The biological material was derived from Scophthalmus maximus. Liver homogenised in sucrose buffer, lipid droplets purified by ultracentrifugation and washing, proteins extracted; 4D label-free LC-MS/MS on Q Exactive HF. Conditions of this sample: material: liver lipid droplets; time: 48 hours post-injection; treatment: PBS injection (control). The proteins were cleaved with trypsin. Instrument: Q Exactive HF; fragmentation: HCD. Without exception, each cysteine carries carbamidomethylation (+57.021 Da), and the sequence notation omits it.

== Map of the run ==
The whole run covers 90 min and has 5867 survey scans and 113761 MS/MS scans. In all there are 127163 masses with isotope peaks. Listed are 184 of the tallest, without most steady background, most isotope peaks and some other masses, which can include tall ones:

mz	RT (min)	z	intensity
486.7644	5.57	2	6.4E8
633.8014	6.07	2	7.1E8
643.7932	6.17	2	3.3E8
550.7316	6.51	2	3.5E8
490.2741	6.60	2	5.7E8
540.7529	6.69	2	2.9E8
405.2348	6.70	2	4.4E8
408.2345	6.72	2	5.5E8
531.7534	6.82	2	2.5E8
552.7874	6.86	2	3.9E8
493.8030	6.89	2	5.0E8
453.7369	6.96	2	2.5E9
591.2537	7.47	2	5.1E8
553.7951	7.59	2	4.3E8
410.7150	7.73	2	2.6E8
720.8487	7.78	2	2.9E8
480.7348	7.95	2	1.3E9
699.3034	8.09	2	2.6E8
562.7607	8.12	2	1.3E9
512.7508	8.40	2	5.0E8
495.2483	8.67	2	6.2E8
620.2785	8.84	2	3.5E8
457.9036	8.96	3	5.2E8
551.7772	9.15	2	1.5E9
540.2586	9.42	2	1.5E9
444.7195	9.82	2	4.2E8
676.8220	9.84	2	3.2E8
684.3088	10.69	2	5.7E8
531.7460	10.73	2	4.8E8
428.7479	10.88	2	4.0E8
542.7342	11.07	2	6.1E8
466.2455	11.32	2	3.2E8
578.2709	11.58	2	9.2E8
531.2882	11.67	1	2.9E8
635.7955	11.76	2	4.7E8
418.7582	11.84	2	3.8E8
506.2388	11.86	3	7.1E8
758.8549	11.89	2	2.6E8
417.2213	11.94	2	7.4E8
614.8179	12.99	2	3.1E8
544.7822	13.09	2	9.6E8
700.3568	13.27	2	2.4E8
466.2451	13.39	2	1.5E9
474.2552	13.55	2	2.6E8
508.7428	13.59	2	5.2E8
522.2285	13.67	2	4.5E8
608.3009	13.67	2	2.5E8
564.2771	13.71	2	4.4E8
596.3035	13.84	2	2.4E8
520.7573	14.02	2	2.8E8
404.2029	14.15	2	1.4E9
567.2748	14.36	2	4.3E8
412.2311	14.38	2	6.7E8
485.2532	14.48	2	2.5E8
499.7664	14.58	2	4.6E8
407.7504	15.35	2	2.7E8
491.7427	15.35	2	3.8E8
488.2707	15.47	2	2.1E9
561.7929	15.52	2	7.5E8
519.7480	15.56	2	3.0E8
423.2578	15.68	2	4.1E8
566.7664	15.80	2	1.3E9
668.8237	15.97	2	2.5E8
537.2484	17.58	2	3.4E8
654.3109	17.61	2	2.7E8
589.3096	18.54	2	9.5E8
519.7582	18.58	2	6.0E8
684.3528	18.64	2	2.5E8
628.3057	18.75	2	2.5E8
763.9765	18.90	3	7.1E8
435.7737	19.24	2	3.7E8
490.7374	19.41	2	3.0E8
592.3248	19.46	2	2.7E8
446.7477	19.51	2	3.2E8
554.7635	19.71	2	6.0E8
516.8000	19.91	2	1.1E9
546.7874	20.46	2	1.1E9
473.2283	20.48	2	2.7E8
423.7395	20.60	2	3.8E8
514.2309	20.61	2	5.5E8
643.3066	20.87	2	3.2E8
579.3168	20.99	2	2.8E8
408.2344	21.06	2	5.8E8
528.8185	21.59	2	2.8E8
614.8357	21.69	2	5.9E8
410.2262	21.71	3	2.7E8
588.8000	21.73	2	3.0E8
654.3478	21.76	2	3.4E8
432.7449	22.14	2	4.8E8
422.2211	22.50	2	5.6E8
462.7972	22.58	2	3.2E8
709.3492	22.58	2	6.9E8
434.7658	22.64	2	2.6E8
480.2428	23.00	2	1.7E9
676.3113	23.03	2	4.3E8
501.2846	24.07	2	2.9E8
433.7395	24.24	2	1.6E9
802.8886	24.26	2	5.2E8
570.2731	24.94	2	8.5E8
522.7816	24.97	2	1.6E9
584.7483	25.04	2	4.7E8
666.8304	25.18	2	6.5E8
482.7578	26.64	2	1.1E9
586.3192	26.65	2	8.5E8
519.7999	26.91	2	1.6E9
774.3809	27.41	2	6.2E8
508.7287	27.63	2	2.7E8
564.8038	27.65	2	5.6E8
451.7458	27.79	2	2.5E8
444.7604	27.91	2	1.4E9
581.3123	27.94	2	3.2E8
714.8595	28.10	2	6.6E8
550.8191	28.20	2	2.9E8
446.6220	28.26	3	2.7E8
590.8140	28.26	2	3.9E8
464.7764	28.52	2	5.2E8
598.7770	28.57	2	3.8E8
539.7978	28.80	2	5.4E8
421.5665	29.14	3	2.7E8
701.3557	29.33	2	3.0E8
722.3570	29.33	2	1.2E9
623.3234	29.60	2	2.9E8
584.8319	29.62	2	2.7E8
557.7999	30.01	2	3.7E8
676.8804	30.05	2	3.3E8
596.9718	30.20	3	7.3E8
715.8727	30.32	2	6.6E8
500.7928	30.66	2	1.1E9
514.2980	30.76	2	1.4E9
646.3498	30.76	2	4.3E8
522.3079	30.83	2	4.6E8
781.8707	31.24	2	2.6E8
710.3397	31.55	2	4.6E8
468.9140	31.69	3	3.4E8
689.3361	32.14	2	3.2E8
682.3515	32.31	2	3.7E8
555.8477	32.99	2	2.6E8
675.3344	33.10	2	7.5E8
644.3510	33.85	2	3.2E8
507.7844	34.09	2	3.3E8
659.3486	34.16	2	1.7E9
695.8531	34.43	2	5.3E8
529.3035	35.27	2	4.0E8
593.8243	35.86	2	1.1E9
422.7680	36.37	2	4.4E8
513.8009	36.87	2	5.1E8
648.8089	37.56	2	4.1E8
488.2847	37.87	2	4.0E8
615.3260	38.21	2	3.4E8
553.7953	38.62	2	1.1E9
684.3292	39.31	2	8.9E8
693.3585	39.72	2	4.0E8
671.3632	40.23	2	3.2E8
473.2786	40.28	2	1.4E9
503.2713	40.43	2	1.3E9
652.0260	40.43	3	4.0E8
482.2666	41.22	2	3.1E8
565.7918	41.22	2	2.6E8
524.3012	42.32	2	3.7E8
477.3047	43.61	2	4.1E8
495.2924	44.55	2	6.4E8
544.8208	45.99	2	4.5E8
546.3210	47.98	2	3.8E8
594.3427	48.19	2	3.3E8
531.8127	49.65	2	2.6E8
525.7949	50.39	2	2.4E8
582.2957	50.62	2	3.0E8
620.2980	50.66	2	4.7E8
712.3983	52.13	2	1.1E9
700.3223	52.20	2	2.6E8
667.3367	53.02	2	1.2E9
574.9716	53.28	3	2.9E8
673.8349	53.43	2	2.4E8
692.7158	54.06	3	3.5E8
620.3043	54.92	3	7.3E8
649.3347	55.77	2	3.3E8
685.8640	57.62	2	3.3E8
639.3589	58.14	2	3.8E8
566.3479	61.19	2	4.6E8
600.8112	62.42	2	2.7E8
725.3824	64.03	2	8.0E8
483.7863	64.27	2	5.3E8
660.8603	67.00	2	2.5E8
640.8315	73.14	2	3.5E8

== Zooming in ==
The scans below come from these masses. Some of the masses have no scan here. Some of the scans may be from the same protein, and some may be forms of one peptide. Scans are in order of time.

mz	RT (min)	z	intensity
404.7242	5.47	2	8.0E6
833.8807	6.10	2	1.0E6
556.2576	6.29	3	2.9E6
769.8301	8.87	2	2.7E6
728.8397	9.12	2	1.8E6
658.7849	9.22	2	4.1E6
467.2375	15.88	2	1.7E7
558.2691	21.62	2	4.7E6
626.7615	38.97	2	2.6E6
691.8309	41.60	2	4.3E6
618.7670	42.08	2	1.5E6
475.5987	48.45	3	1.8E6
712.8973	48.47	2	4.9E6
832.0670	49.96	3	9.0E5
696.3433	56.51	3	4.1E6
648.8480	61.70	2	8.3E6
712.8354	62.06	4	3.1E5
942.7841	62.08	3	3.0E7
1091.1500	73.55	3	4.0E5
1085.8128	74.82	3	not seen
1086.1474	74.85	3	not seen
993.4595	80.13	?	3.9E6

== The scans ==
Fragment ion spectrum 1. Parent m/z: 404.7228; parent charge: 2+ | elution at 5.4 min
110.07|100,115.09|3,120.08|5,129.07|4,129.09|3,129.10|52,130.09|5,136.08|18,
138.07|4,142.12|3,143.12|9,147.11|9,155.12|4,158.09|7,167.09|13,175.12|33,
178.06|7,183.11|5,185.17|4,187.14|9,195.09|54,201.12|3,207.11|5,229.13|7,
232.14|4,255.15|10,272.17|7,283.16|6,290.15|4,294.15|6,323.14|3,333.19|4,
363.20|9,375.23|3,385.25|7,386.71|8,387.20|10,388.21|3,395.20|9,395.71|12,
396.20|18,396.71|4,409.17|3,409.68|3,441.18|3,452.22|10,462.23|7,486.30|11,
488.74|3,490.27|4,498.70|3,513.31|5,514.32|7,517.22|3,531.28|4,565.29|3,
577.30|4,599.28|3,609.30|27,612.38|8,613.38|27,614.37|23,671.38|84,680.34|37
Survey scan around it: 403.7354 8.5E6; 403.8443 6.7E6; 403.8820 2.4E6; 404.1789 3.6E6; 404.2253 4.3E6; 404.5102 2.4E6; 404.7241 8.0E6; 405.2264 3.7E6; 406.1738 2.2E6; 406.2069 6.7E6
Peak identities: [(175.12, "y1 +R"), (272.17, "y2 +P"), (385.25, "y3 +I"), (486.30, "y4 +T"), (614.37, "y5 +Q"), (671.38, "y6 +G"), (195.09, "b2 +HG"), (158.09, "y1-NH3"), (255.15, "y2-NH3"), (167.09, "a2"), (110.07, "H immonium")]
Call: HGQTIPR 98%
From: Phenylalanine-4-hydroxylase (SMAX5B_010577, A0A2U9B384)

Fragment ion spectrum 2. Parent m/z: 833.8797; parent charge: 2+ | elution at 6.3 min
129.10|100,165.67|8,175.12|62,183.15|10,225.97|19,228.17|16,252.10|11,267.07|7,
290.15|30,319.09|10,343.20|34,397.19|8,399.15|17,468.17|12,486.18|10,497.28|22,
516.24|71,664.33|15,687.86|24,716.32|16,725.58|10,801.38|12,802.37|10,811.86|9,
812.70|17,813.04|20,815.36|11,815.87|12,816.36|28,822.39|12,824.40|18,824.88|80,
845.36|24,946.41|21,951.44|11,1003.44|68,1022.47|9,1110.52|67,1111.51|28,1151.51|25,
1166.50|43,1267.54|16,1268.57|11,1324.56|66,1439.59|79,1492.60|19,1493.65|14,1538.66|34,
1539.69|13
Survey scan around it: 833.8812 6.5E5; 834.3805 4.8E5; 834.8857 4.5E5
Peak identities: [(175.12, "y1 +R"), (290.15, "y2 +D"), (516.24, "y4 +PE"), (716.32, "y6 +AE"), (845.36, "y7 +E"), (946.41, "y8 +T"), (1003.44, "y9 +G"), (1166.50, "y10 +Y"), (1267.54, "y11 +T"), (1324.56, "y12 +G"), (1439.59, "y13 +N[Deamidated]"), (1538.66, "y14 +V"), (228.17, "b2 +KV"), (343.20, "b3 +N[Deamidated]"), (664.33, "b6 +GTY"), (822.39, "b8 +GT"), (951.44, "b9 +E"), (1022.47, "b10 +A"), (1151.51, "b11 +E"), (824.88, "precursor-H2O++")]
Call: KVN[Deamidated]GTYGTEAEPEDR 99%
From: Phenylalanine-4-hydroxylase (SMAX5B_010577, A0A2U9B384)

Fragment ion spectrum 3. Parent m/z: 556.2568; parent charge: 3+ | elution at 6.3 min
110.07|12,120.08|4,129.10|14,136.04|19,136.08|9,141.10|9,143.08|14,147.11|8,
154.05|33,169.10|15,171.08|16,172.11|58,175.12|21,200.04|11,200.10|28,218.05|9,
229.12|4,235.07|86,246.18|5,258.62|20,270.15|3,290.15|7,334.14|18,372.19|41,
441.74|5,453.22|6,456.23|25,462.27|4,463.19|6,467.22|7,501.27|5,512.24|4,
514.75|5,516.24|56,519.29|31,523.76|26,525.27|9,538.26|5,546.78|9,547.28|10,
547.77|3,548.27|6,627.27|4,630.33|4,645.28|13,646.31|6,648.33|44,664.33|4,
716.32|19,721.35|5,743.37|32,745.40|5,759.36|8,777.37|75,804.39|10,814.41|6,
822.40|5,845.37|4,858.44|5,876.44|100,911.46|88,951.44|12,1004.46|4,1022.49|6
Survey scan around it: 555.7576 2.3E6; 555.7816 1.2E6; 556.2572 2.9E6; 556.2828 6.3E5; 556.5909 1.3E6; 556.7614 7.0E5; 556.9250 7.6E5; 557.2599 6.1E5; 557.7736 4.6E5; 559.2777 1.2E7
The same neutral mass as scan 2, in a different charge state and at about the same time. The peaks in common include that scan's b8, b9, b10, y1, y2, y4, y6 and y7.
Peak identities: [(175.12, "y1 +R"), (290.15, "y2 +D"), (516.24, "y4 +PE"), (258.62, "y4++"), (645.28, "y5 +E"), (716.32, "y6 +A"), (845.37, "y7 +E"), (501.27, "b5"), (664.33, "b6 +Y"), (721.35, "b7 +G"), (822.40, "b8 +T"), (951.44, "b9 +E"), (1022.49, "b10 +A"), (627.27, "y5-H2O"), (804.39, "b8-H2O"), (467.22, "b9-H2O++"), (1004.46, "b10-H2O"), (136.08, "Y immonium")]
Call: KVN[Deamidated]GTYGTEAEPEDR 95%
From: Phenylalanine-4-hydroxylase (SMAX5B_010577, A0A2U9B384)

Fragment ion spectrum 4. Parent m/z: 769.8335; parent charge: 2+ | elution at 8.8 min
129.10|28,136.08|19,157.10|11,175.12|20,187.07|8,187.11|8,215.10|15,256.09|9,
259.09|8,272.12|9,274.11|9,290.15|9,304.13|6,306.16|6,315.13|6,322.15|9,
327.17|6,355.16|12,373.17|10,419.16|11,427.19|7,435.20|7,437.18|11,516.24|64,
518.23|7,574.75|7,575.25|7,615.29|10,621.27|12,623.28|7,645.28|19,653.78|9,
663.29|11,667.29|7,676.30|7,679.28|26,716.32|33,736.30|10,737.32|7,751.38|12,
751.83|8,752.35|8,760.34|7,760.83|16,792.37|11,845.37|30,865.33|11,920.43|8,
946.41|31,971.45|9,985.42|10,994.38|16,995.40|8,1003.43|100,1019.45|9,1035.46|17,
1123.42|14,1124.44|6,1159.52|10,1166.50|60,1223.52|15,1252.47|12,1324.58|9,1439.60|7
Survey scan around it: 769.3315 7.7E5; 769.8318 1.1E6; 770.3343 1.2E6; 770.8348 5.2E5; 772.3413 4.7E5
Against scan 2, the neutral mass is about 128.09 Da lighter. The peaks in common include scan 2's y2, y4, y6, y7, y8, y9, y10 and y13. Shifted by that mass: that scan's b3 to 215.10 (b2 here).
Peak identities: [(175.12, "y1 +R"), (290.15, "y2 +D"), (516.24, "y4 +PE"), (645.28, "y5 +E"), (716.32, "y6 +A"), (845.37, "y7 +E"), (946.41, "y8 +T"), (1003.43, "y9 +G"), (1166.50, "y10 +Y"), (1439.60, "y13 +N[Deamidated]GT"), (215.10, "b2 +VN[Deamidated]"), (272.12, "b3 +G"), (373.17, "b4 +T"), (985.42, "y9-H2O"), (574.75, "y10-H2O++"), (653.78, "y12-H2O++"), (355.16, "b4-H2O"), (518.23, "b5-H2O"), (575.25, "b6-H2O"), (676.30, "b7-H2O"), (187.11, "a2"), (760.83, "precursor-H2O++"), (256.09, "int. N[Deamidated]GT-H2O"), (274.11, "int. N[Deamidated]GT"), (136.08, "Y immonium")]
Call: VN[Deamidated]GTYGTEAEPEDR 98%
From: Phenylalanine-4-hydroxylase (SMAX5B_010577, A0A2U9B384)

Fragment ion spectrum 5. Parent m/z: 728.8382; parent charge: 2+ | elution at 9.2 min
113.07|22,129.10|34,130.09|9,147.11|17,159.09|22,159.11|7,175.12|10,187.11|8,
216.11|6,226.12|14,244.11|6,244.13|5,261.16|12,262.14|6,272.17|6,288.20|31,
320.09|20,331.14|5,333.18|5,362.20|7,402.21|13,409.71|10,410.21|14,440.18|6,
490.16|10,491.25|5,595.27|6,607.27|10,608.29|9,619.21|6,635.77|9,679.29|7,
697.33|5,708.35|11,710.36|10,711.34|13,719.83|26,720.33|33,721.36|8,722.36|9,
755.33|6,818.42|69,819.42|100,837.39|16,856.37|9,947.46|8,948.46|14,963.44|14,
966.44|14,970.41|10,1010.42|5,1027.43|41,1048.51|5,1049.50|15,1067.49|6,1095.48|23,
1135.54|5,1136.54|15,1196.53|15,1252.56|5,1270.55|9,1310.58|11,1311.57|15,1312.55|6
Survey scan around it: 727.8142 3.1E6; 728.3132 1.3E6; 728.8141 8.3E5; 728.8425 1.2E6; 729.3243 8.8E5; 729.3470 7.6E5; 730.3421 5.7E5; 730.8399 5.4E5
Peak identities: [(147.11, "y1 +K"), (261.16, "y2 +N"), (362.20, "y3 +T"), (491.25, "y4 +E"), (595.27, "b5"), (708.35, "b6 +L"), (837.39, "b7 +E"), (966.44, "b8 +E"), (1095.48, "b9 +E"), (1196.53, "b10 +T"), (1310.58, "b11 +N"), (129.10, "y1-H2O"), (130.09, "y1-NH3"), (244.13, "y2-NH3"), (1067.49, "a9"), (719.83, "precursor-H2O++"), (720.33, "precursor-NH3++")]
Call: RGSMYLEEETNK 99%
From: Phenylalanine-4-hydroxylase (SMAX5B_010577, A0A2U9B384)
Probably mixed in: VSGWGNTM[Oxidation]SSTADK/2 at m/z 728.82, with b2 187.11, y2 262.14, y3 333.18, y6 608.29, y7 755.33, y8 856.37, y9 970.41, y10 1027.43, y12 1270.55

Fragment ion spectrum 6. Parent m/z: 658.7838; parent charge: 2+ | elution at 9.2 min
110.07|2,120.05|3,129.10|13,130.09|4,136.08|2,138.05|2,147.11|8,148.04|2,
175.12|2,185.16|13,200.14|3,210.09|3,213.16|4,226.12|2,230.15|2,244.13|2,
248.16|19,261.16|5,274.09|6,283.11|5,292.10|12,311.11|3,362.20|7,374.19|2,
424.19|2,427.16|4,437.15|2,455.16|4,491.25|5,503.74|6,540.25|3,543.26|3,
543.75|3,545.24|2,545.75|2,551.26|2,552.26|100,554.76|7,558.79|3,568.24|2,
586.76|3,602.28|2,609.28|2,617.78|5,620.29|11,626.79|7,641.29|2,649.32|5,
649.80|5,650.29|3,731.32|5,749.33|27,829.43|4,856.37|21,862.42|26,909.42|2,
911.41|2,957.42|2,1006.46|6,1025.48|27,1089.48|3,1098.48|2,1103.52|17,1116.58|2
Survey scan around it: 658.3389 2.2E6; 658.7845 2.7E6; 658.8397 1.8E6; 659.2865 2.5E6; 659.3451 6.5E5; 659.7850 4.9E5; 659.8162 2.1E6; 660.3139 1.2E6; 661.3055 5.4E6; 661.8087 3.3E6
Relative to scan 5, the neutral mass is about 140.11 Da lighter. The peaks in common include scan 5's y1, y2, y3 and y4. Shifted by that mass: that scan's b5 to 455.16 (b4 here), b6 to 568.24 (b5 here).
Peak identities: [(147.11, "y1 +K"), (261.16, "y2 +N"), (362.20, "y3 +T"), (491.25, "y4 +E"), (620.29, "y5 +E"), (749.33, "y6 +E"), (862.42, "y7 +L"), (1025.48, "y8 +Y"), (586.76, "y9++ +M[Oxidation]"), (292.10, "b3 +GSM[Oxidation]"), (455.16, "b4 +Y"), (568.24, "b5 +L"), (129.10, "y1-H2O"), (130.09, "y1-NH3"), (244.13, "y2-NH3"), (602.28, "y5-H2O"), (731.32, "y6-H2O"), (554.76, "y9-CH4SO++"), (274.09, "b3-H2O"), (437.15, "b4-H2O"), (427.16, "a4"), (540.25, "a5"), (626.79, "precursor-CH4SO++"), (424.19, "int. M[Oxidation]YL"), (136.08, "Y immonium")]
Call: GSM[Oxidation]YLEEETNK 90%
From: Phenylalanine-4-hydroxylase (SMAX5B_010577, A0A2U9B384)

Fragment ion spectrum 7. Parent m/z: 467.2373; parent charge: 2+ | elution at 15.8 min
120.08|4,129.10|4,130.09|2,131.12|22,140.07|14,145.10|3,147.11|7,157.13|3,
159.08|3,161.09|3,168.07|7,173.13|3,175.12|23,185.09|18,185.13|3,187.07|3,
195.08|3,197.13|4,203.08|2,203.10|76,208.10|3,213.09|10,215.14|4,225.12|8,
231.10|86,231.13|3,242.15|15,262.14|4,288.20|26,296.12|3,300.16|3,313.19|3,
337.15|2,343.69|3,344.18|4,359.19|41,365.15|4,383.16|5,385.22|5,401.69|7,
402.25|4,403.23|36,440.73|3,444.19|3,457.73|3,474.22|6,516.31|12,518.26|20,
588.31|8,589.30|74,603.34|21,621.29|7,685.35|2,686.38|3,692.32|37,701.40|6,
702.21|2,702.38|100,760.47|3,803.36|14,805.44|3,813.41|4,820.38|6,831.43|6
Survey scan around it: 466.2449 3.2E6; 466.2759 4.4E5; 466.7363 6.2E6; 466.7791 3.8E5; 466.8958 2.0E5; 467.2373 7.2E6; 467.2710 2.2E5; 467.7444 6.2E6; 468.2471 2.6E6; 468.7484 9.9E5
Peak identities: [(147.11, "y1 +K"), (262.14, "y2 +D"), (359.19, "y3 +P"), (474.22, "y4 +D"), (621.29, "y5 +F"), (692.32, "y6 +A"), (820.38, "y7 +Q"), (242.15, "b2 +LQ"), (313.19, "b3 +A"), (129.10, "y1-H2O"), (130.09, "y1-NH3"), (803.36, "y7-NH3"), (401.69, "y7-H2O++"), (225.12, "b2-NH3"), (120.08, "F immonium")]
Call: LQAFDPDK 99%
From: Phenylalanine-4-hydroxylase (SMAX5B_010577, A0A2U9B384)
Probably mixed in: ETTSLDLR/2 at m/z 467.75, with y1 175.12, b2 231.10, y2 288.20, y3 403.23, y4 516.31, y5 603.34, y7 805.44

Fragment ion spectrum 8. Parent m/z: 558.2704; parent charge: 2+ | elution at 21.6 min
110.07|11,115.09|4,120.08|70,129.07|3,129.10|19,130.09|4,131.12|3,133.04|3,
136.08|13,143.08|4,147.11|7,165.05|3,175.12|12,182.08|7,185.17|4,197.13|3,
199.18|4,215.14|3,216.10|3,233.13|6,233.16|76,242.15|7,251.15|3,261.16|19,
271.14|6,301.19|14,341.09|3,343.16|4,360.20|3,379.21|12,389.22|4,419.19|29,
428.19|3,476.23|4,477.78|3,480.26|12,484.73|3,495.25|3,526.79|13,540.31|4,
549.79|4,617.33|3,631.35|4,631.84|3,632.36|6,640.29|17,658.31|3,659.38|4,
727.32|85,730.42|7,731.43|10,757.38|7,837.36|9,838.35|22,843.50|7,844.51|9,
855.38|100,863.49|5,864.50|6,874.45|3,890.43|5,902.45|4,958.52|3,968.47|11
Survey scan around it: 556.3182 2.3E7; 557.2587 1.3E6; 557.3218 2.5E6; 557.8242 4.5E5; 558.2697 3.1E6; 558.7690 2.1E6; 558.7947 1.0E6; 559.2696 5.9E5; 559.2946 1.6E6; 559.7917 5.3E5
Peak identities: [(175.12, "y1 +R"), (379.21, "y3 +GF"), (480.26, "y4 +T"), (640.29, "y5 +C"), (727.32, "y6 +S"), (855.38, "y7 +Q"), (428.19, "y7++"), (968.47, "y8 +L"), (484.73, "y8++"), (261.16, "b2 +FL"), (389.22, "b3 +Q"), (837.36, "y7-H2O"), (838.35, "y7-NH3"), (419.19, "y7-H2O++"), (233.16, "a2"), (216.10, "int. QS"), (242.15, "int. LQ"), (120.08, "F immonium"), (133.04, "C(cam) immonium")]
Call: FLQSCTGFR 99%
From: Phenylalanine-4-hydroxylase (SMAX5B_010577, A0A2U9B384)
Probably mixed in: AAQIVNQLTR/2 at m/z 557.32, with b2 143.08, b3 271.14, y5 631.35, y6 730.42, y7 843.50

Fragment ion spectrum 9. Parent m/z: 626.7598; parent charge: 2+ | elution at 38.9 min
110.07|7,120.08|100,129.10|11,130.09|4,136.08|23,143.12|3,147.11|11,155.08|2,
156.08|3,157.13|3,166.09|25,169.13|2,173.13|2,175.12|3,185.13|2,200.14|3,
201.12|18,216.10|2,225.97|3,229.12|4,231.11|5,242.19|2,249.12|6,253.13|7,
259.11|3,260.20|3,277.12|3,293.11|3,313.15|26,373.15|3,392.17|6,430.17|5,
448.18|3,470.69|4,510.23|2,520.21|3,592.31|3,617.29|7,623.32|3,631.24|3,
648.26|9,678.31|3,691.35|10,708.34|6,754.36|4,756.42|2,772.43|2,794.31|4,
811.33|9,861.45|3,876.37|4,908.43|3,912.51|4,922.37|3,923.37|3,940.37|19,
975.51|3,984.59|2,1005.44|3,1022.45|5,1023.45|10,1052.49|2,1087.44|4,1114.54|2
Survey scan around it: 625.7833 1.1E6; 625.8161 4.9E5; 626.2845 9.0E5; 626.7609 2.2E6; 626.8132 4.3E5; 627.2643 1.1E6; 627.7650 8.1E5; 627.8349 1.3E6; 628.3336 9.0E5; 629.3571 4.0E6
Peak identities: [(166.09, "y1 +F"), (313.15, "y2 +F"), (520.21, "b4"), (648.26, "b5 +Q"), (811.33, "b6 +Y"), (940.37, "b7 +E"), (470.69, "b7++"), (1087.44, "b8 +F"), (373.15, "b3-H2O"), (631.24, "b5-NH3"), (876.37, "b7-CH4SO"), (249.12, "int. EF-CO"), (259.11, "int. EF-H2O"), (277.12, "int. EF"), (293.11, "int. YE"), (120.08, "F immonium"), (136.08, "Y immonium")]
Call: M[Oxidation]DKEQYEFF 95%
From: Phenylalanine-4-hydroxylase (SMAX5B_010577, A0A2U9B384)

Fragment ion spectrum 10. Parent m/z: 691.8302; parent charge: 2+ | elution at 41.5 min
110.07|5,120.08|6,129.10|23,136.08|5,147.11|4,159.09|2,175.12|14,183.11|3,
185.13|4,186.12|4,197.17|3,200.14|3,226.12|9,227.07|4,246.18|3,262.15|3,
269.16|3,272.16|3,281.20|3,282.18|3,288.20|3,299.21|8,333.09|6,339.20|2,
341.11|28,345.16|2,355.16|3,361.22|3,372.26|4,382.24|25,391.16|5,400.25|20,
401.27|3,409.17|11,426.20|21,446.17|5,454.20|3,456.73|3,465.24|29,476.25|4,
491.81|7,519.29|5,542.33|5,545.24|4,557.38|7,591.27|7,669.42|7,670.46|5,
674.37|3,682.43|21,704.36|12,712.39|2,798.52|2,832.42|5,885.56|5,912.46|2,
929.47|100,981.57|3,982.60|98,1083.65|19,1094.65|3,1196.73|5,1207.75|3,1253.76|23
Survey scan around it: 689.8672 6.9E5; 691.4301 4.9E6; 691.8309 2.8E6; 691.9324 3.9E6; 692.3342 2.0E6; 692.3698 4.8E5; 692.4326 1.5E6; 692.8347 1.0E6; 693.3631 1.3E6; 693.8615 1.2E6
Peak identities: [(175.12, "y1 +R"), (361.22, "y3 +VS"), (476.25, "y4 +D"), (591.27, "y5 +D"), (704.36, "y6 +L"), (832.42, "y7 +Q"), (929.47, "y8 +P"), (465.24, "y8++"), (227.07, "b2 +[Gln->pyro-Glu]-QD"), (341.11, "b3 +N"), (454.20, "b4 +I"), (456.73, "y8-NH3++"), (426.20, "a4"), (339.20, "int. IPQ")]
Call: [Gln->pyro-Glu]-QDNIPQLDDVSR 99%
From: Phenylalanine-4-hydroxylase (SMAX5B_010577, A0A2U9B384)

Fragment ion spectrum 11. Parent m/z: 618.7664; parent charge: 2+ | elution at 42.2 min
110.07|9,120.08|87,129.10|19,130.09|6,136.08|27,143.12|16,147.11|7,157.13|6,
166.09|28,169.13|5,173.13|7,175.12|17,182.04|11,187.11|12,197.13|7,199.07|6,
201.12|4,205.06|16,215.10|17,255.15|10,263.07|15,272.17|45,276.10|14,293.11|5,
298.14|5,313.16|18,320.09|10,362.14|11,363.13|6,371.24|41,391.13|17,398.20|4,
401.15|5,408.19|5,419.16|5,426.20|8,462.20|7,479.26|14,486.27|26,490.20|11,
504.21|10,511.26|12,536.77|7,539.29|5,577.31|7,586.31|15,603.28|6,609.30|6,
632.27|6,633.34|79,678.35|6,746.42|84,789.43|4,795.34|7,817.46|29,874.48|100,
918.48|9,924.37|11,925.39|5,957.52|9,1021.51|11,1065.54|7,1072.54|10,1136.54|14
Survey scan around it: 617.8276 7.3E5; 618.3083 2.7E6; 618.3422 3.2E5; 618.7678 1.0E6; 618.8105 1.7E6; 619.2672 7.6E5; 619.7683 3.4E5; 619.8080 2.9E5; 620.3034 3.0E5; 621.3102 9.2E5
Compared with scan 9, the neutral mass is about 15.99 Da lighter. Recurring here: scan 9's y1 and y2. Moved by the same mass: scan 9's b4 to 504.21, b5 to 632.27, b6 to 795.34, b7 to 924.37.
Peak identities: [(166.09, "y1 +F"), (313.16, "y2 +F"), (504.21, "b4"), (632.27, "b5 +Q"), (795.34, "b6 +Y"), (924.37, "b7 +E"), (120.08, "F immonium"), (136.08, "Y immonium")]
Call: MDKEQYEFF 80%
From: Phenylalanine-4-hydroxylase (SMAX5B_010577, A0A2U9B384), if the peptide is right

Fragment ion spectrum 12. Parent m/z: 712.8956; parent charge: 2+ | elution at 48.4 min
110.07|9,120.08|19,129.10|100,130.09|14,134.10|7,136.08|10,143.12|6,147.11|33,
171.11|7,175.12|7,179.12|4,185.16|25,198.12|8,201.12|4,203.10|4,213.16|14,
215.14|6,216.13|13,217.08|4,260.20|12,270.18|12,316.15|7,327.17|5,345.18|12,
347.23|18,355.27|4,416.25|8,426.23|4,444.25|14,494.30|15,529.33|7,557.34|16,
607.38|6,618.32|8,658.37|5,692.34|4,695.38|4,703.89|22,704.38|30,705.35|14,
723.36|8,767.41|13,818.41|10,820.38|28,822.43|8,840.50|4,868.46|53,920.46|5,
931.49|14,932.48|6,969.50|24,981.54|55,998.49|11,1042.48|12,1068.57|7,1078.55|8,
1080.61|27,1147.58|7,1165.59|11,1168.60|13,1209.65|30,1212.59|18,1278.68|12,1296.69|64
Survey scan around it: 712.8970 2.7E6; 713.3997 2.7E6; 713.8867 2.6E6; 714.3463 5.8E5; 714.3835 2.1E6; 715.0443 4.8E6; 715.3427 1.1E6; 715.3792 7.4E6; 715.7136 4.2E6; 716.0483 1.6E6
Peak identities: [(147.11, "y1 +K"), (260.20, "y2 +L"), (347.23, "y3 +S"), (494.30, "y4 +F"), (607.38, "y5 +I"), (767.41, "y6 +C"), (868.46, "y7 +T"), (981.54, "y8 +I"), (1080.61, "y9 +V"), (1209.65, "y10 +E"), (1296.69, "y11 +S"), (216.13, "b2 +KS"), (345.18, "b3 +E"), (444.25, "b4 +V"), (557.34, "b5 +I"), (658.37, "b6 +T"), (818.41, "b7 +C"), (931.49, "b8 +I"), (1078.55, "b9 +F"), (1165.59, "b10 +S"), (1278.68, "b11 +L"), (129.10, "y1-H2O"), (130.09, "y1-NH3"), (198.12, "b2-H2O"), (327.17, "b3-H2O"), (426.23, "b4-H2O"), (1147.58, "b10-H2O"), (416.25, "a4"), (529.33, "a5"), (703.89, "precursor-H2O++"), (704.38, "precursor-NH3++"), (185.16, "int. VI-CO"), (201.12, "int. SL"), (213.16, "int. VI"), (215.14, "int. IT"), (217.08, "int. SE"), (316.15, "int. SEV"), (120.08, "F immonium")]
Call: KSEVITCIFSLK 99%
From: Phenylalanine-4-hydroxylase (SMAX5B_010577, A0A2U9B384)
Probably mixed in: IGSTVFVANLDYK/2 at m/z 713.89, with b2 171.11, y6 723.36, y7 822.43, y8 969.50, y9 1068.57

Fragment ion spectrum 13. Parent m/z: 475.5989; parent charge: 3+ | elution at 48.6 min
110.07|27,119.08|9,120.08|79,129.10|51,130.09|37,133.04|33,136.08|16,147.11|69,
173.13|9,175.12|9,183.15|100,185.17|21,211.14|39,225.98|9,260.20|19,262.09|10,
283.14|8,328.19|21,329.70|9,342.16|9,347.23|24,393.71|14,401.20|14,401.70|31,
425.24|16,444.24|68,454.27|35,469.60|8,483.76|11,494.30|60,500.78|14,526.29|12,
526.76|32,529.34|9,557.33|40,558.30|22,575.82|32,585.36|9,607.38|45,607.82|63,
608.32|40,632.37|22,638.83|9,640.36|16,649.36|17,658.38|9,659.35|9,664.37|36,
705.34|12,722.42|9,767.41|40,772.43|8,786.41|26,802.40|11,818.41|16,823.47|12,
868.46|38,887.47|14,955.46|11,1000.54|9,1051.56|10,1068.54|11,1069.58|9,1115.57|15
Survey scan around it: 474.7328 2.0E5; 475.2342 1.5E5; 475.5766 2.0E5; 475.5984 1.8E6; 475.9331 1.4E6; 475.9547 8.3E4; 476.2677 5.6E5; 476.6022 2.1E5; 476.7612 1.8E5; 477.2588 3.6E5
Same neutral mass as scan 12, in a different charge state and at about the same time. The peaks in common include scan 12's b7, y1, y2, y3, y4, y5, y6 and y7.
Peak identities: [(147.11, "y1 +K"), (260.20, "y2 +L"), (347.23, "y3 +S"), (494.30, "y4 +F"), (607.38, "y5 +I"), (767.41, "y6 +C"), (868.46, "y7 +T"), (444.24, "b4"), (557.33, "b5 +I"), (658.38, "b6 +T"), (329.70, "b6++"), (818.41, "b7 +C"), (129.10, "y1-H2O"), (130.09, "y1-NH3"), (640.36, "b6-H2O"), (401.20, "b7-NH3++"), (469.60, "precursor-H2O+++"), (120.08, "F immonium"), (133.04, "C(cam) immonium")]
Call: KSEVITCIFSLK 99%
From: Phenylalanine-4-hydroxylase (SMAX5B_010577, A0A2U9B384)

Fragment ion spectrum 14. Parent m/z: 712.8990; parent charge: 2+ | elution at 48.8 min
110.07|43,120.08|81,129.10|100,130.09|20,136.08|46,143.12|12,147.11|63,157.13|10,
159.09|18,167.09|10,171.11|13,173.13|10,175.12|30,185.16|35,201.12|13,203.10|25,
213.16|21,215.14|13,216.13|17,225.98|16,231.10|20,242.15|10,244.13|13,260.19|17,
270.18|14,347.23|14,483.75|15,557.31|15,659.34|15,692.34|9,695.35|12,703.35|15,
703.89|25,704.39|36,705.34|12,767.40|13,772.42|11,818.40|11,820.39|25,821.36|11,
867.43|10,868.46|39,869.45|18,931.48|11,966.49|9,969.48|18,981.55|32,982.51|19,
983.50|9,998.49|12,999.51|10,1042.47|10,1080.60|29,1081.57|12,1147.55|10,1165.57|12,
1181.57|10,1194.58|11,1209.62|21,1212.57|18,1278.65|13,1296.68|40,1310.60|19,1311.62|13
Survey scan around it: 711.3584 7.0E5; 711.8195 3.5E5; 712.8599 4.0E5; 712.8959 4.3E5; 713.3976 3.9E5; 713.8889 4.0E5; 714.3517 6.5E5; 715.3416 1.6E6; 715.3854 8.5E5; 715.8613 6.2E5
The same precursor as scan 12 and at about the same time. The peaks in common include that scan's y1, y2, y3, y6, y7, y8, y9 and y11.
Peak identities: [(147.11, "y1 +K"), (260.19, "y2 +L"), (347.23, "y3 +S"), (767.40, "y6 +CIF"), (868.46, "y7 +T"), (981.55, "y8 +I"), (1080.60, "y9 +V"), (1209.62, "y10 +E"), (1296.68, "y11 +S"), (216.13, "b2 +KS"), (818.40, "b7"), (931.48, "b8 +I"), (1165.57, "b10 +FS"), (1278.65, "b11 +L"), (129.10, "y1-H2O"), (130.09, "y1-NH3"), (1147.55, "b10-H2O"), (703.89, "precursor-H2O++"), (704.39, "precursor-NH3++"), (120.08, "F immonium")]
Call: KSEVITCIFSLK 90%
From: Phenylalanine-4-hydroxylase (SMAX5B_010577, A0A2U9B384)

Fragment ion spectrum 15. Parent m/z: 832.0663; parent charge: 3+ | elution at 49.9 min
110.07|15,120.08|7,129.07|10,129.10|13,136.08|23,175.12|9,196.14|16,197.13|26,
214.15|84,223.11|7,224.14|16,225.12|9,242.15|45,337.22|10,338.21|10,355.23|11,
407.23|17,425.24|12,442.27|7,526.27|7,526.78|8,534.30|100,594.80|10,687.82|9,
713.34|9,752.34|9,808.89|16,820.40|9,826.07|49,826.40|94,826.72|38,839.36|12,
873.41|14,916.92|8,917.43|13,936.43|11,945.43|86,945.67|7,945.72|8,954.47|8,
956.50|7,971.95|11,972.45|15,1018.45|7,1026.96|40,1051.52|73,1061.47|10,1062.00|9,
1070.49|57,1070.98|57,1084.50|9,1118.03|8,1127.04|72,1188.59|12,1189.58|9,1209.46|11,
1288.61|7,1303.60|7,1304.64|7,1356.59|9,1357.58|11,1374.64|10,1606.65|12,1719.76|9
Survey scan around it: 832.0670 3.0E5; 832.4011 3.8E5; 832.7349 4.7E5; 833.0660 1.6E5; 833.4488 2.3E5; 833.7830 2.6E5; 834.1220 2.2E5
Peak identities: [(175.12, "y1 +R"), (534.30, "y4 +PVY"), (954.47, "y8"), (1051.52, "y9 +P"), (526.27, "y9++"), (1188.59, "y10 +H"), (594.80, "y10++"), (1303.60, "y11 +D"), (1374.64, "y12 +A"), (687.82, "y12++"), (752.34, "y13++ +E"), (808.89, "y14++ +L"), (873.41, "y15++ +E"), (916.92, "y16++ +S"), (945.43, "y17++ +G"), (1026.96, "y18++ +Y"), (1070.49, "y19++ +S"), (1127.04, "y20++ +L"), (242.15, "b2 +QI"), (355.23, "b3 +L"), (442.27, "b4 +S"), (936.43, "y17-H2O++"), (1018.45, "y18-NH3++"), (1061.47, "y19-H2O++"), (1118.03, "y20-H2O++"), (224.14, "b2-H2O"), (225.12, "b2-NH3"), (337.22, "b3-H2O"), (338.21, "b3-NH3"), (425.24, "b4-NH3"), (1288.61, "b12-H2O"), (713.34, "b13-H2O++"), (971.95, "b18-H2O++"), (972.45, "b18-NH3++"), (214.15, "a2"), (826.07, "precursor-H2O+++"), (826.40, "precursor-NH3+++"), (197.13, "int. PV"), (110.07, "H immonium"), (120.08, "F immonium"), (136.08, "Y immonium"), (526.78, "y9++ iso1"), (917.43, "y16++ iso1")]
Call: QILSYGSELEADHPGFTDPVYR 99%
From: Phenylalanine-4-hydroxylase (SMAX5B_010577, A0A2U9B384)

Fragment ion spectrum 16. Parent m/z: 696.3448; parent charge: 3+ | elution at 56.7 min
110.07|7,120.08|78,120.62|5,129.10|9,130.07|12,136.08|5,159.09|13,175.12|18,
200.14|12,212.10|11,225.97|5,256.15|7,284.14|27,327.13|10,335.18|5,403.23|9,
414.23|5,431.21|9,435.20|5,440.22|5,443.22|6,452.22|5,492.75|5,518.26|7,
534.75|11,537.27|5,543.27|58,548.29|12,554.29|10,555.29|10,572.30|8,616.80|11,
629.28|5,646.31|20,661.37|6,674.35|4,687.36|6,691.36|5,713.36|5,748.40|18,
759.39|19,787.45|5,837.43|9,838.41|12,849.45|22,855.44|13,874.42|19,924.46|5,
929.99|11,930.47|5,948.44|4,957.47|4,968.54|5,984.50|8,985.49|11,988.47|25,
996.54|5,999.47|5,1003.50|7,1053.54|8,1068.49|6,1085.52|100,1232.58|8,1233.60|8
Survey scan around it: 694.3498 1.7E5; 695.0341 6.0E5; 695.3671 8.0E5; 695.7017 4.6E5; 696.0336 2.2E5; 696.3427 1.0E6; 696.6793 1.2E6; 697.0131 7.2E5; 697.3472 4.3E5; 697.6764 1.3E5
Peak identities: [(175.12, "y1 +R"), (403.23, "y3 +LD"), (518.26, "y4 +D"), (646.31, "y5 +Q"), (759.39, "y6 +I"), (874.42, "y7 +D"), (988.47, "y8 +N"), (1085.52, "y9 +P"), (543.27, "y9++"), (1232.58, "y10 +F"), (616.80, "y10++"), (572.30, "b5"), (335.18, "b6++ +P"), (855.44, "b7 +W"), (629.28, "y5-NH3"), (1068.49, "y9-NH3"), (534.75, "y9-NH3++"), (120.08, "b2-H2O++"), (554.29, "b5-H2O"), (837.43, "b7-H2O"), (838.41, "b7-NH3"), (984.50, "b8-H2O"), (985.49, "b8-NH3"), (492.75, "b8-H2O++"), (948.44, "b16-NH3++"), (212.10, "int. PN"), (256.15, "int. PW-CO"), (284.14, "int. PW"), (327.13, "int. PND"), (431.21, "int. PWF"), (159.09, "W immonium")]
Call: QKDTVPWFPNDIQDLDR 99%
From: Phenylalanine-4-hydroxylase (SMAX5B_010577, A0A2U9B384)

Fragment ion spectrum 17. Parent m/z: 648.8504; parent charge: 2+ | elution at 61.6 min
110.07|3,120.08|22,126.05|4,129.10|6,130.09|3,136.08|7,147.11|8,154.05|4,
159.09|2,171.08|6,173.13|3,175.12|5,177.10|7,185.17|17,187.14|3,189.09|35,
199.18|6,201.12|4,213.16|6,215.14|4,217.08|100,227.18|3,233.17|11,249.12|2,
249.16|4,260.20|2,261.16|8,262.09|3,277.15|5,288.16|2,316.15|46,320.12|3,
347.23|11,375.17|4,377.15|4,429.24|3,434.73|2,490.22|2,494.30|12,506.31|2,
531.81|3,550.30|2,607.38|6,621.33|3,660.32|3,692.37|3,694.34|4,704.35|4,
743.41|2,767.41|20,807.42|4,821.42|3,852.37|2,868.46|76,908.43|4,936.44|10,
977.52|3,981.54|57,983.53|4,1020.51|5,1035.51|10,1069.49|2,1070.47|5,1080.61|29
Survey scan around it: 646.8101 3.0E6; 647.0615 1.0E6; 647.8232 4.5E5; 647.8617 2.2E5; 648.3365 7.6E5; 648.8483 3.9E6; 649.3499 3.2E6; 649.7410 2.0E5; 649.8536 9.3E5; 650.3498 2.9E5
Relative to scan 13, the neutral mass is about 128.09 Da lighter. Recurring here: that scan's y1, y2, y3, y4, y5, y6 and y7. Shifted by that mass: scan 13's b4 to 316.15 (b3 here), b5 to 429.24 (b4 here).
Peak identities: [(147.11, "y1 +K"), (260.20, "y2 +L"), (347.23, "y3 +S"), (494.30, "y4 +F"), (607.38, "y5 +I"), (767.41, "y6 +C"), (868.46, "y7 +T"), (434.73, "y7++"), (981.54, "y8 +I"), (1080.61, "y9 +V"), (217.08, "b2 +SE"), (316.15, "b3 +V"), (429.24, "b4 +I"), (129.10, "y1-H2O"), (130.09, "y1-NH3"), (531.81, "y9-H2O++"), (189.09, "a2"), (288.16, "a3"), (173.13, "int. SL-CO"), (185.17, "int. VI-CO"), (187.14, "int. IT-CO"), (201.12, "int. SL"), (213.16, "int. VI"), (215.14, "int. IT"), (233.17, "int. IF-CO"), (261.16, "int. IF"), (262.09, "int. TC"), (375.17, "int. ITC"), (120.08, "F immonium")]
Call: SEVITCIFSLK 99%
From: Phenylalanine-4-hydroxylase (SMAX5B_010577, A0A2U9B384)

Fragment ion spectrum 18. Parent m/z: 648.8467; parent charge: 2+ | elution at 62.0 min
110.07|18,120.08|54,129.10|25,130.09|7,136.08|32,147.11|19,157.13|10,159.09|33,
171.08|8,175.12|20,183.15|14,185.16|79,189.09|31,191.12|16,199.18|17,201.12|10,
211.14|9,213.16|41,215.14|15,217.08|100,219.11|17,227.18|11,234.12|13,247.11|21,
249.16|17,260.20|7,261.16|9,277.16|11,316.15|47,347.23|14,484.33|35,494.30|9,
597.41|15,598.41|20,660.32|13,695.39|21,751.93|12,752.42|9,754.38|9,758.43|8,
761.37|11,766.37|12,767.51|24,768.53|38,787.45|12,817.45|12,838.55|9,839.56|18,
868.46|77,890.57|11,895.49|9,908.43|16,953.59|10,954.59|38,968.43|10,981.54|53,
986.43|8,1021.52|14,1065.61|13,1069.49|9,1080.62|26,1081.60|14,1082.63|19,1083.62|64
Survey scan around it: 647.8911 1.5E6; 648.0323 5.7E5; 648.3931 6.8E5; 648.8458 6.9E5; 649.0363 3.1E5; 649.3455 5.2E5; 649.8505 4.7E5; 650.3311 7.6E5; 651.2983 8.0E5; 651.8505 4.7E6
The same precursor as scan 17 and at about the same time. The peaks in common include scan 17's b3, y1, y2, y3, y4, y7, y8 and y9.
Peak identities: [(147.11, "y1 +K"), (260.20, "y2 +L"), (347.23, "y3 +S"), (494.30, "y4 +F"), (868.46, "y7 +TCI"), (981.54, "y8 +I"), (1080.62, "y9 +V"), (217.08, "b2 +SE"), (316.15, "b3 +V"), (129.10, "y1-H2O"), (130.09, "y1-NH3"), (189.09, "a2"), (120.08, "F immonium")]
Call: SEVITCIFSLK 99%
From: Phenylalanine-4-hydroxylase (SMAX5B_010577, A0A2U9B384)
Probably mixed in: LVEDAGLLPVLR/2 at m/z 647.89, with y1 175.12, b2 213.16, y4 484.33, y5 597.41, y7 767.51, y8 838.55, y10 1082.63

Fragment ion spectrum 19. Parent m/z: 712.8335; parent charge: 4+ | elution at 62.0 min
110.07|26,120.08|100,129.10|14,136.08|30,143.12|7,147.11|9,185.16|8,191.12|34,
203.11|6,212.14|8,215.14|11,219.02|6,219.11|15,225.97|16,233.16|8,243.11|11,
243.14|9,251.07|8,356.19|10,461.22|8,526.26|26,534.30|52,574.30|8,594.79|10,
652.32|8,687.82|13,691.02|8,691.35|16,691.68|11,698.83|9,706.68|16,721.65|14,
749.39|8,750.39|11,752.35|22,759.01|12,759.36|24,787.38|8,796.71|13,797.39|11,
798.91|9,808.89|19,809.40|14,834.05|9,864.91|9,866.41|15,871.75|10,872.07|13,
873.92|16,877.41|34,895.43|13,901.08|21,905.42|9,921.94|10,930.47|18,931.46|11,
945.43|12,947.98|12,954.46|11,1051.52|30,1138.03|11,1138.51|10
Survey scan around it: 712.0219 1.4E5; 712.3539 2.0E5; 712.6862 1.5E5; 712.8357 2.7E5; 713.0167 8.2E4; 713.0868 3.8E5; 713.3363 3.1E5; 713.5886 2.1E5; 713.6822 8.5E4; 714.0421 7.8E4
Against scan 15, this peptide measures about 354.13 Da heavier. Shared peaks include scan 15's y4, y8, y9, y9++, y10++, y12++, y13++ and y14++.
Peak identities: [(534.30, "y4"), (750.39, "y6 +TD"), (954.46, "y8 +GF"), (1051.52, "y9 +P"), (526.26, "y9++"), (594.79, "y10++ +H"), (652.32, "y11++ +D"), (687.82, "y12++ +A"), (752.35, "y13++ +E"), (808.89, "y14++ +L"), (1138.03, "y20++"), (759.01, "y20+++"), (796.71, "y21+++ +I"), (877.41, "y23+++ +NQ"), (901.08, "y24+++ +A"), (219.11, "b2 +FA"), (461.22, "b4 +NQ"), (574.30, "b5 +I"), (191.12, "a2"), (215.14, "int. LE-CO"), (243.11, "int. NQ"), (243.14, "int. LE"), (356.19, "int. NQI"), (110.07, "H immonium"), (120.08, "F immonium"), (136.08, "Y immonium")]
Call: FANQILSYGSELEADHPGFTDPVYR with a sodium ion in place of a proton (+21.982 Da); the site is not settled 90%
From: Phenylalanine-4-hydroxylase (SMAX5B_010577, A0A2U9B384)

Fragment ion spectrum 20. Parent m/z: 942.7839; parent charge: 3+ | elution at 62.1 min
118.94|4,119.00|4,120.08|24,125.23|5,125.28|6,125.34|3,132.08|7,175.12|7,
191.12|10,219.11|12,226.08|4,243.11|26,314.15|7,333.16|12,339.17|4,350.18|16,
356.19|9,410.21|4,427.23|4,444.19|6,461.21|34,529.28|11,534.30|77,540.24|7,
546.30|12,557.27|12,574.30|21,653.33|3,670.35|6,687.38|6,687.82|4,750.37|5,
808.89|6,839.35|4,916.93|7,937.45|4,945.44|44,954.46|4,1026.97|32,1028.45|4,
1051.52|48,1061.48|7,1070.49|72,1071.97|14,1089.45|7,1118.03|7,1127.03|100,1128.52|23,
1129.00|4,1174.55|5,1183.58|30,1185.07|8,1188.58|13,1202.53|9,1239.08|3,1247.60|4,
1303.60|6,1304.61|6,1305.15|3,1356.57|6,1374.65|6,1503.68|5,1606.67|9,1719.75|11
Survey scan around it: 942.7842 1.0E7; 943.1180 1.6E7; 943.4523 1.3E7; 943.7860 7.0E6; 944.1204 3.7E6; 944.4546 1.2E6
Relative to scan 19, the neutral mass is about 21.98 Da lighter. Shared peaks include scan 19's b4, b5, y4, y6, y8, y9, y12++ and y14++. Moved by the same mass, divided by the ion's charge: scan 19's y20++ to 1127.03.
Peak identities: [(175.12, "y1 +R"), (534.30, "y4 +PVY"), (750.37, "y6 +TD"), (954.46, "y8 +GF"), (1051.52, "y9 +P"), (1188.58, "y10 +H"), (1303.60, "y11 +D"), (1374.65, "y12 +A"), (687.82, "y12++"), (1503.68, "y13 +E"), (808.89, "y14++ +L"), (916.93, "y16++ +SE"), (945.44, "y17++ +G"), (1026.97, "y18++ +Y"), (1070.49, "y19++ +S"), (1127.03, "y20++ +L"), (1183.58, "y21++ +I"), (1247.60, "y22++ +Q"), (1304.61, "y23++ +N"), (219.11, "b2 +FA"), (333.16, "b3 +N"), (461.21, "b4 +Q"), (574.30, "b5 +I"), (687.38, "b6 +L"), (937.45, "y8-NH3"), (1061.48, "y19-H2O++"), (1118.03, "y20-H2O++"), (1239.08, "y22-NH3++"), (444.19, "b4-NH3"), (557.27, "b5-NH3"), (670.35, "b6-NH3"), (191.12, "a2"), (546.30, "a5"), (243.11, "int. NQ"), (314.15, "int. ANQ"), (356.19, "int. NQI"), (427.23, "int. ANQI"), (120.08, "F immonium")]
Call: FANQILSYGSELEADHPGFTDPVYR 99%
From: Phenylalanine-4-hydroxylase (SMAX5B_010577, A0A2U9B384)

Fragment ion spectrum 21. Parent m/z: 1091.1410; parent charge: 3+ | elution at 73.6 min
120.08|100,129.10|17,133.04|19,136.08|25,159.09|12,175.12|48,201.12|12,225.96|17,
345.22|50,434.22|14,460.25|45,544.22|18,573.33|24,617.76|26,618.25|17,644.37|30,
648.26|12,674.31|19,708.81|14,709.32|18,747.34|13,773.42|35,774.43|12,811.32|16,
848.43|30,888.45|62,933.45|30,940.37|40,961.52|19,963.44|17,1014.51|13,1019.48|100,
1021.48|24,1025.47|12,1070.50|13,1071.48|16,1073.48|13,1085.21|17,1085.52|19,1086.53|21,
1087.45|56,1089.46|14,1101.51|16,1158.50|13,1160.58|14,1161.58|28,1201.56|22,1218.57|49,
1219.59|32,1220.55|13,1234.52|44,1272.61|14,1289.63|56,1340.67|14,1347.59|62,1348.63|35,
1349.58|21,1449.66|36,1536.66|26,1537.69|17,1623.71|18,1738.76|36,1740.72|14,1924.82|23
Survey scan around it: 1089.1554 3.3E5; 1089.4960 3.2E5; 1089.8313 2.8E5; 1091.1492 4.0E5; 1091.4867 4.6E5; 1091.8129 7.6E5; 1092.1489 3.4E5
Relative to scan 9, the neutral mass is about 2018.90 Da heavier. The peaks in common include that scan's b5, b6, b7 and b8.
Peak identities: [(175.12, "y1 +R"), (345.22, "y3 +GL"), (460.25, "y4 +D"), (573.33, "y5 +I"), (644.37, "y6 +A"), (773.42, "y7 +E"), (888.45, "y8 +D"), (1019.48, "y9 +M"), (1218.57, "y11 +QA"), (1289.63, "y12 +A"), (1449.66, "y13 +C"), (1536.66, "y14 +S"), (1623.71, "y15 +S"), (1738.76, "y16 +D"), (1924.82, "y18 +SV"), (648.26, "b5"), (811.32, "b6 +Y"), (940.37, "b7 +E"), (1087.45, "b8 +F"), (544.22, "b8++"), (1234.52, "b9 +F"), (617.76, "b9++"), (1347.59, "b10 +I"), (674.31, "b10++"), (1073.48, "y10-NH3"), (1201.56, "y11-NH3"), (1272.61, "y12-NH3"), (708.81, "b11-H2O++"), (201.12, "int. IS"), (120.08, "F immonium"), (133.04, "C(cam) immonium"), (136.08, "Y immonium")]
Call: M[Oxidation]DKEQYEFFISVDSSCAQAMDEAIDGLR 99%
From: Phenylalanine-4-hydroxylase (SMAX5B_010577, A0A2U9B384)

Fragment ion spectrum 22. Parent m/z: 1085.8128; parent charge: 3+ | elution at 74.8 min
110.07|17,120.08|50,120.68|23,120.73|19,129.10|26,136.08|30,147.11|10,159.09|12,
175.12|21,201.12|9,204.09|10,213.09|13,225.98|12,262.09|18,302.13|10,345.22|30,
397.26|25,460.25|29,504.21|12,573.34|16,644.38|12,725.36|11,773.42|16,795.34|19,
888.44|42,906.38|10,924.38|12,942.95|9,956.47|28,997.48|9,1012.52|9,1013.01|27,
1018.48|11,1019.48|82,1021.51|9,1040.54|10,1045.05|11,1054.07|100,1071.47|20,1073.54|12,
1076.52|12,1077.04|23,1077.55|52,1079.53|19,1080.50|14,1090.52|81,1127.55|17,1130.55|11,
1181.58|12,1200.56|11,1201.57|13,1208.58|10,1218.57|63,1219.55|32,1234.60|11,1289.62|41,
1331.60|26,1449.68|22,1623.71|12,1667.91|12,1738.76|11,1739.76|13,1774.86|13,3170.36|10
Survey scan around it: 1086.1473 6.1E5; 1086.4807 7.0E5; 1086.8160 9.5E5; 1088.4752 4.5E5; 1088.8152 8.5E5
Relative to scan 21, this peptide measures about 15.98 Da lighter. The peaks in common include that scan's y6, y7, y8, y9, y11, y12, y15 and y16. Moved by the same mass: scan 21's b6 to 795.34, b7 to 924.38, b10 to 1331.60.
Peak identities: [(175.12, "y1 +R"), (345.22, "y3 +GL"), (460.25, "y4 +D"), (573.34, "y5 +I"), (644.38, "y6 +A"), (773.42, "y7 +E"), (888.44, "y8 +D"), (1019.48, "y9 +M"), (1090.52, "y10 +A"), (1218.57, "y11 +Q"), (1289.62, "y12 +A"), (1623.71, "y15 +SSC"), (1738.76, "y16 +D"), (504.21, "b4"), (795.34, "b6 +QY"), (924.38, "b7 +E"), (1331.60, "b10 +FFI"), (1200.56, "y11-H2O"), (201.12, "int. IS"), (302.13, "int. SVD"), (120.08, "F immonium"), (136.08, "Y immonium"), (1739.76, "y16 iso1")]
Call: MDKEQYEFFISVDSSCAQAMDEAIDGLR 99%
From: Phenylalanine-4-hydroxylase (SMAX5B_010577, A0A2U9B384)

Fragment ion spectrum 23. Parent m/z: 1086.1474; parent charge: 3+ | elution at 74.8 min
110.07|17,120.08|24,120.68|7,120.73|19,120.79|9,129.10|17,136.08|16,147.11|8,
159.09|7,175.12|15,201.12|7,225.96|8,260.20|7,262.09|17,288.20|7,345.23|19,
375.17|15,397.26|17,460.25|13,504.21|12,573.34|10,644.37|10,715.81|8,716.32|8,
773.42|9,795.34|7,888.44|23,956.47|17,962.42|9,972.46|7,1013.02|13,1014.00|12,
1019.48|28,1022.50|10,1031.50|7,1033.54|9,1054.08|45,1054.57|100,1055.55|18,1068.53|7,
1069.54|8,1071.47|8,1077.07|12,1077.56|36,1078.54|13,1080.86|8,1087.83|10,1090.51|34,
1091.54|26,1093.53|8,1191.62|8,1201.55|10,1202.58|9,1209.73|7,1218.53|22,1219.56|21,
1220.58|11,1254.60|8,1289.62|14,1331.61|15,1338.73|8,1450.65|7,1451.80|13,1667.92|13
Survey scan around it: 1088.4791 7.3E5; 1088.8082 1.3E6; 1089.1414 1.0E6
Peak identities: [(175.12, "y1 +R"), (288.20, "y2 +L"), (345.23, "y3 +G"), (460.25, "y4 +D"), (573.34, "y5 +I"), (644.37, "y6 +A"), (773.42, "y7 +E"), (888.44, "y8 +D"), (1019.48, "y9 +M"), (1090.51, "y10 +A"), (1289.62, "y12 +AQ"), (375.17, "b3 +MDK"), (504.21, "b4 +E"), (795.34, "b6 +QY"), (1071.47, "b8 +EF"), (1218.53, "b9 +F"), (1331.61, "b10 +I"), (1201.55, "y11-NH3"), (716.32, "y13-H2O++"), (120.08, "F immonium"), (136.08, "Y immonium")]
Call: MDKEQYEFFISVDSSCAQAMDEAIDGLR with an M+1 precursor 90% or MDKEQYEFFISVDSSCAQ[Deamidated]AMDEAIDGLR 5%
The extra dalton could be deamidation or an isotope peak.
From: Phenylalanine-4-hydroxylase (SMAX5B_010577, A0A2U9B384)

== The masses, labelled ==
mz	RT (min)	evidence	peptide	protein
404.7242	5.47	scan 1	HGQTIPR	Phenylalanine-4-hydroxylase (A0A2U9B384)
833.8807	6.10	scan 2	KVN[Deamidated]GTYGTEAEPEDR	Phenylalanine-4-hydroxylase (A0A2U9B384)
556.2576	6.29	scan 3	KVN[Deamidated]GTYGTEAEPEDR	Phenylalanine-4-hydroxylase (A0A2U9B384)
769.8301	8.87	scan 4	VN[Deamidated]GTYGTEAEPEDR	Phenylalanine-4-hydroxylase (A0A2U9B384)
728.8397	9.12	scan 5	RGSMYLEEETNK	Phenylalanine-4-hydroxylase (A0A2U9B384)
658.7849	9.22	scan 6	GSM[Oxidation]YLEEETNK	Phenylalanine-4-hydroxylase (A0A2U9B384)
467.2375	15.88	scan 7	LQAFDPDK	Phenylalanine-4-hydroxylase (A0A2U9B384)
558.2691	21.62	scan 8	FLQSCTGFR	Phenylalanine-4-hydroxylase (A0A2U9B384)
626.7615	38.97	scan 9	M[Oxidation]DKEQYEFF	Phenylalanine-4-hydroxylase (A0A2U9B384)
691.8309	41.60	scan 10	[Gln->pyro-Glu]-QDNIPQLDDVSR	Phenylalanine-4-hydroxylase (A0A2U9B384)
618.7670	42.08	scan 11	MDKEQYEFF (uncertain)	Phenylalanine-4-hydroxylase (A0A2U9B384), if the peptide is right
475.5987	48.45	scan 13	KSEVITCIFSLK	Phenylalanine-4-hydroxylase (A0A2U9B384)
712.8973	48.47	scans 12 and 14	KSEVITCIFSLK	Phenylalanine-4-hydroxylase (A0A2U9B384)
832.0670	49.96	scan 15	QILSYGSELEADHPGFTDPVYR	Phenylalanine-4-hydroxylase (A0A2U9B384)
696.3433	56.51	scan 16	QKDTVPWFPNDIQDLDR	Phenylalanine-4-hydroxylase (A0A2U9B384)
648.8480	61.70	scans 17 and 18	SEVITCIFSLK	Phenylalanine-4-hydroxylase (A0A2U9B384)
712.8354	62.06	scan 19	FANQILSYGSELEADHPGFTDPVYR + a sodium ion in place of a proton (+21.982 Da) (site open)	Phenylalanine-4-hydroxylase (A0A2U9B384)
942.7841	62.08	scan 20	FANQILSYGSELEADHPGFTDPVYR	Phenylalanine-4-hydroxylase (A0A2U9B384)
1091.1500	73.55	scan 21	M[Oxidation]DKEQYEFFISVDSSCAQAMDEAIDGLR	Phenylalanine-4-hydroxylase (A0A2U9B384)
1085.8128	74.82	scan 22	MDKEQYEFFISVDSSCAQAMDEAIDGLR	Phenylalanine-4-hydroxylase (A0A2U9B384)
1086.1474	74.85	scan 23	MDKEQYEFFISVDSSCAQAMDEAIDGLR with an M+1 precursor	Phenylalanine-4-hydroxylase (A0A2U9B384)
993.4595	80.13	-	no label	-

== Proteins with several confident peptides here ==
- Scans 1, 2, 3, 4, 5, 6, 7, 8, 9, 10, 12, 13, 14, 15, 16, 17, 18, 19, 20, 21, 22 and 23: 15 peptides of Phenylalanine-4-hydroxylase (SMAX5B_010577, A0A2U9B384). These scans cover residues 7-21, 27-50, 80-107, 122-163, 178-184, 229-249 and 372-379 of its 849 residues. Scan 11 may belong here too.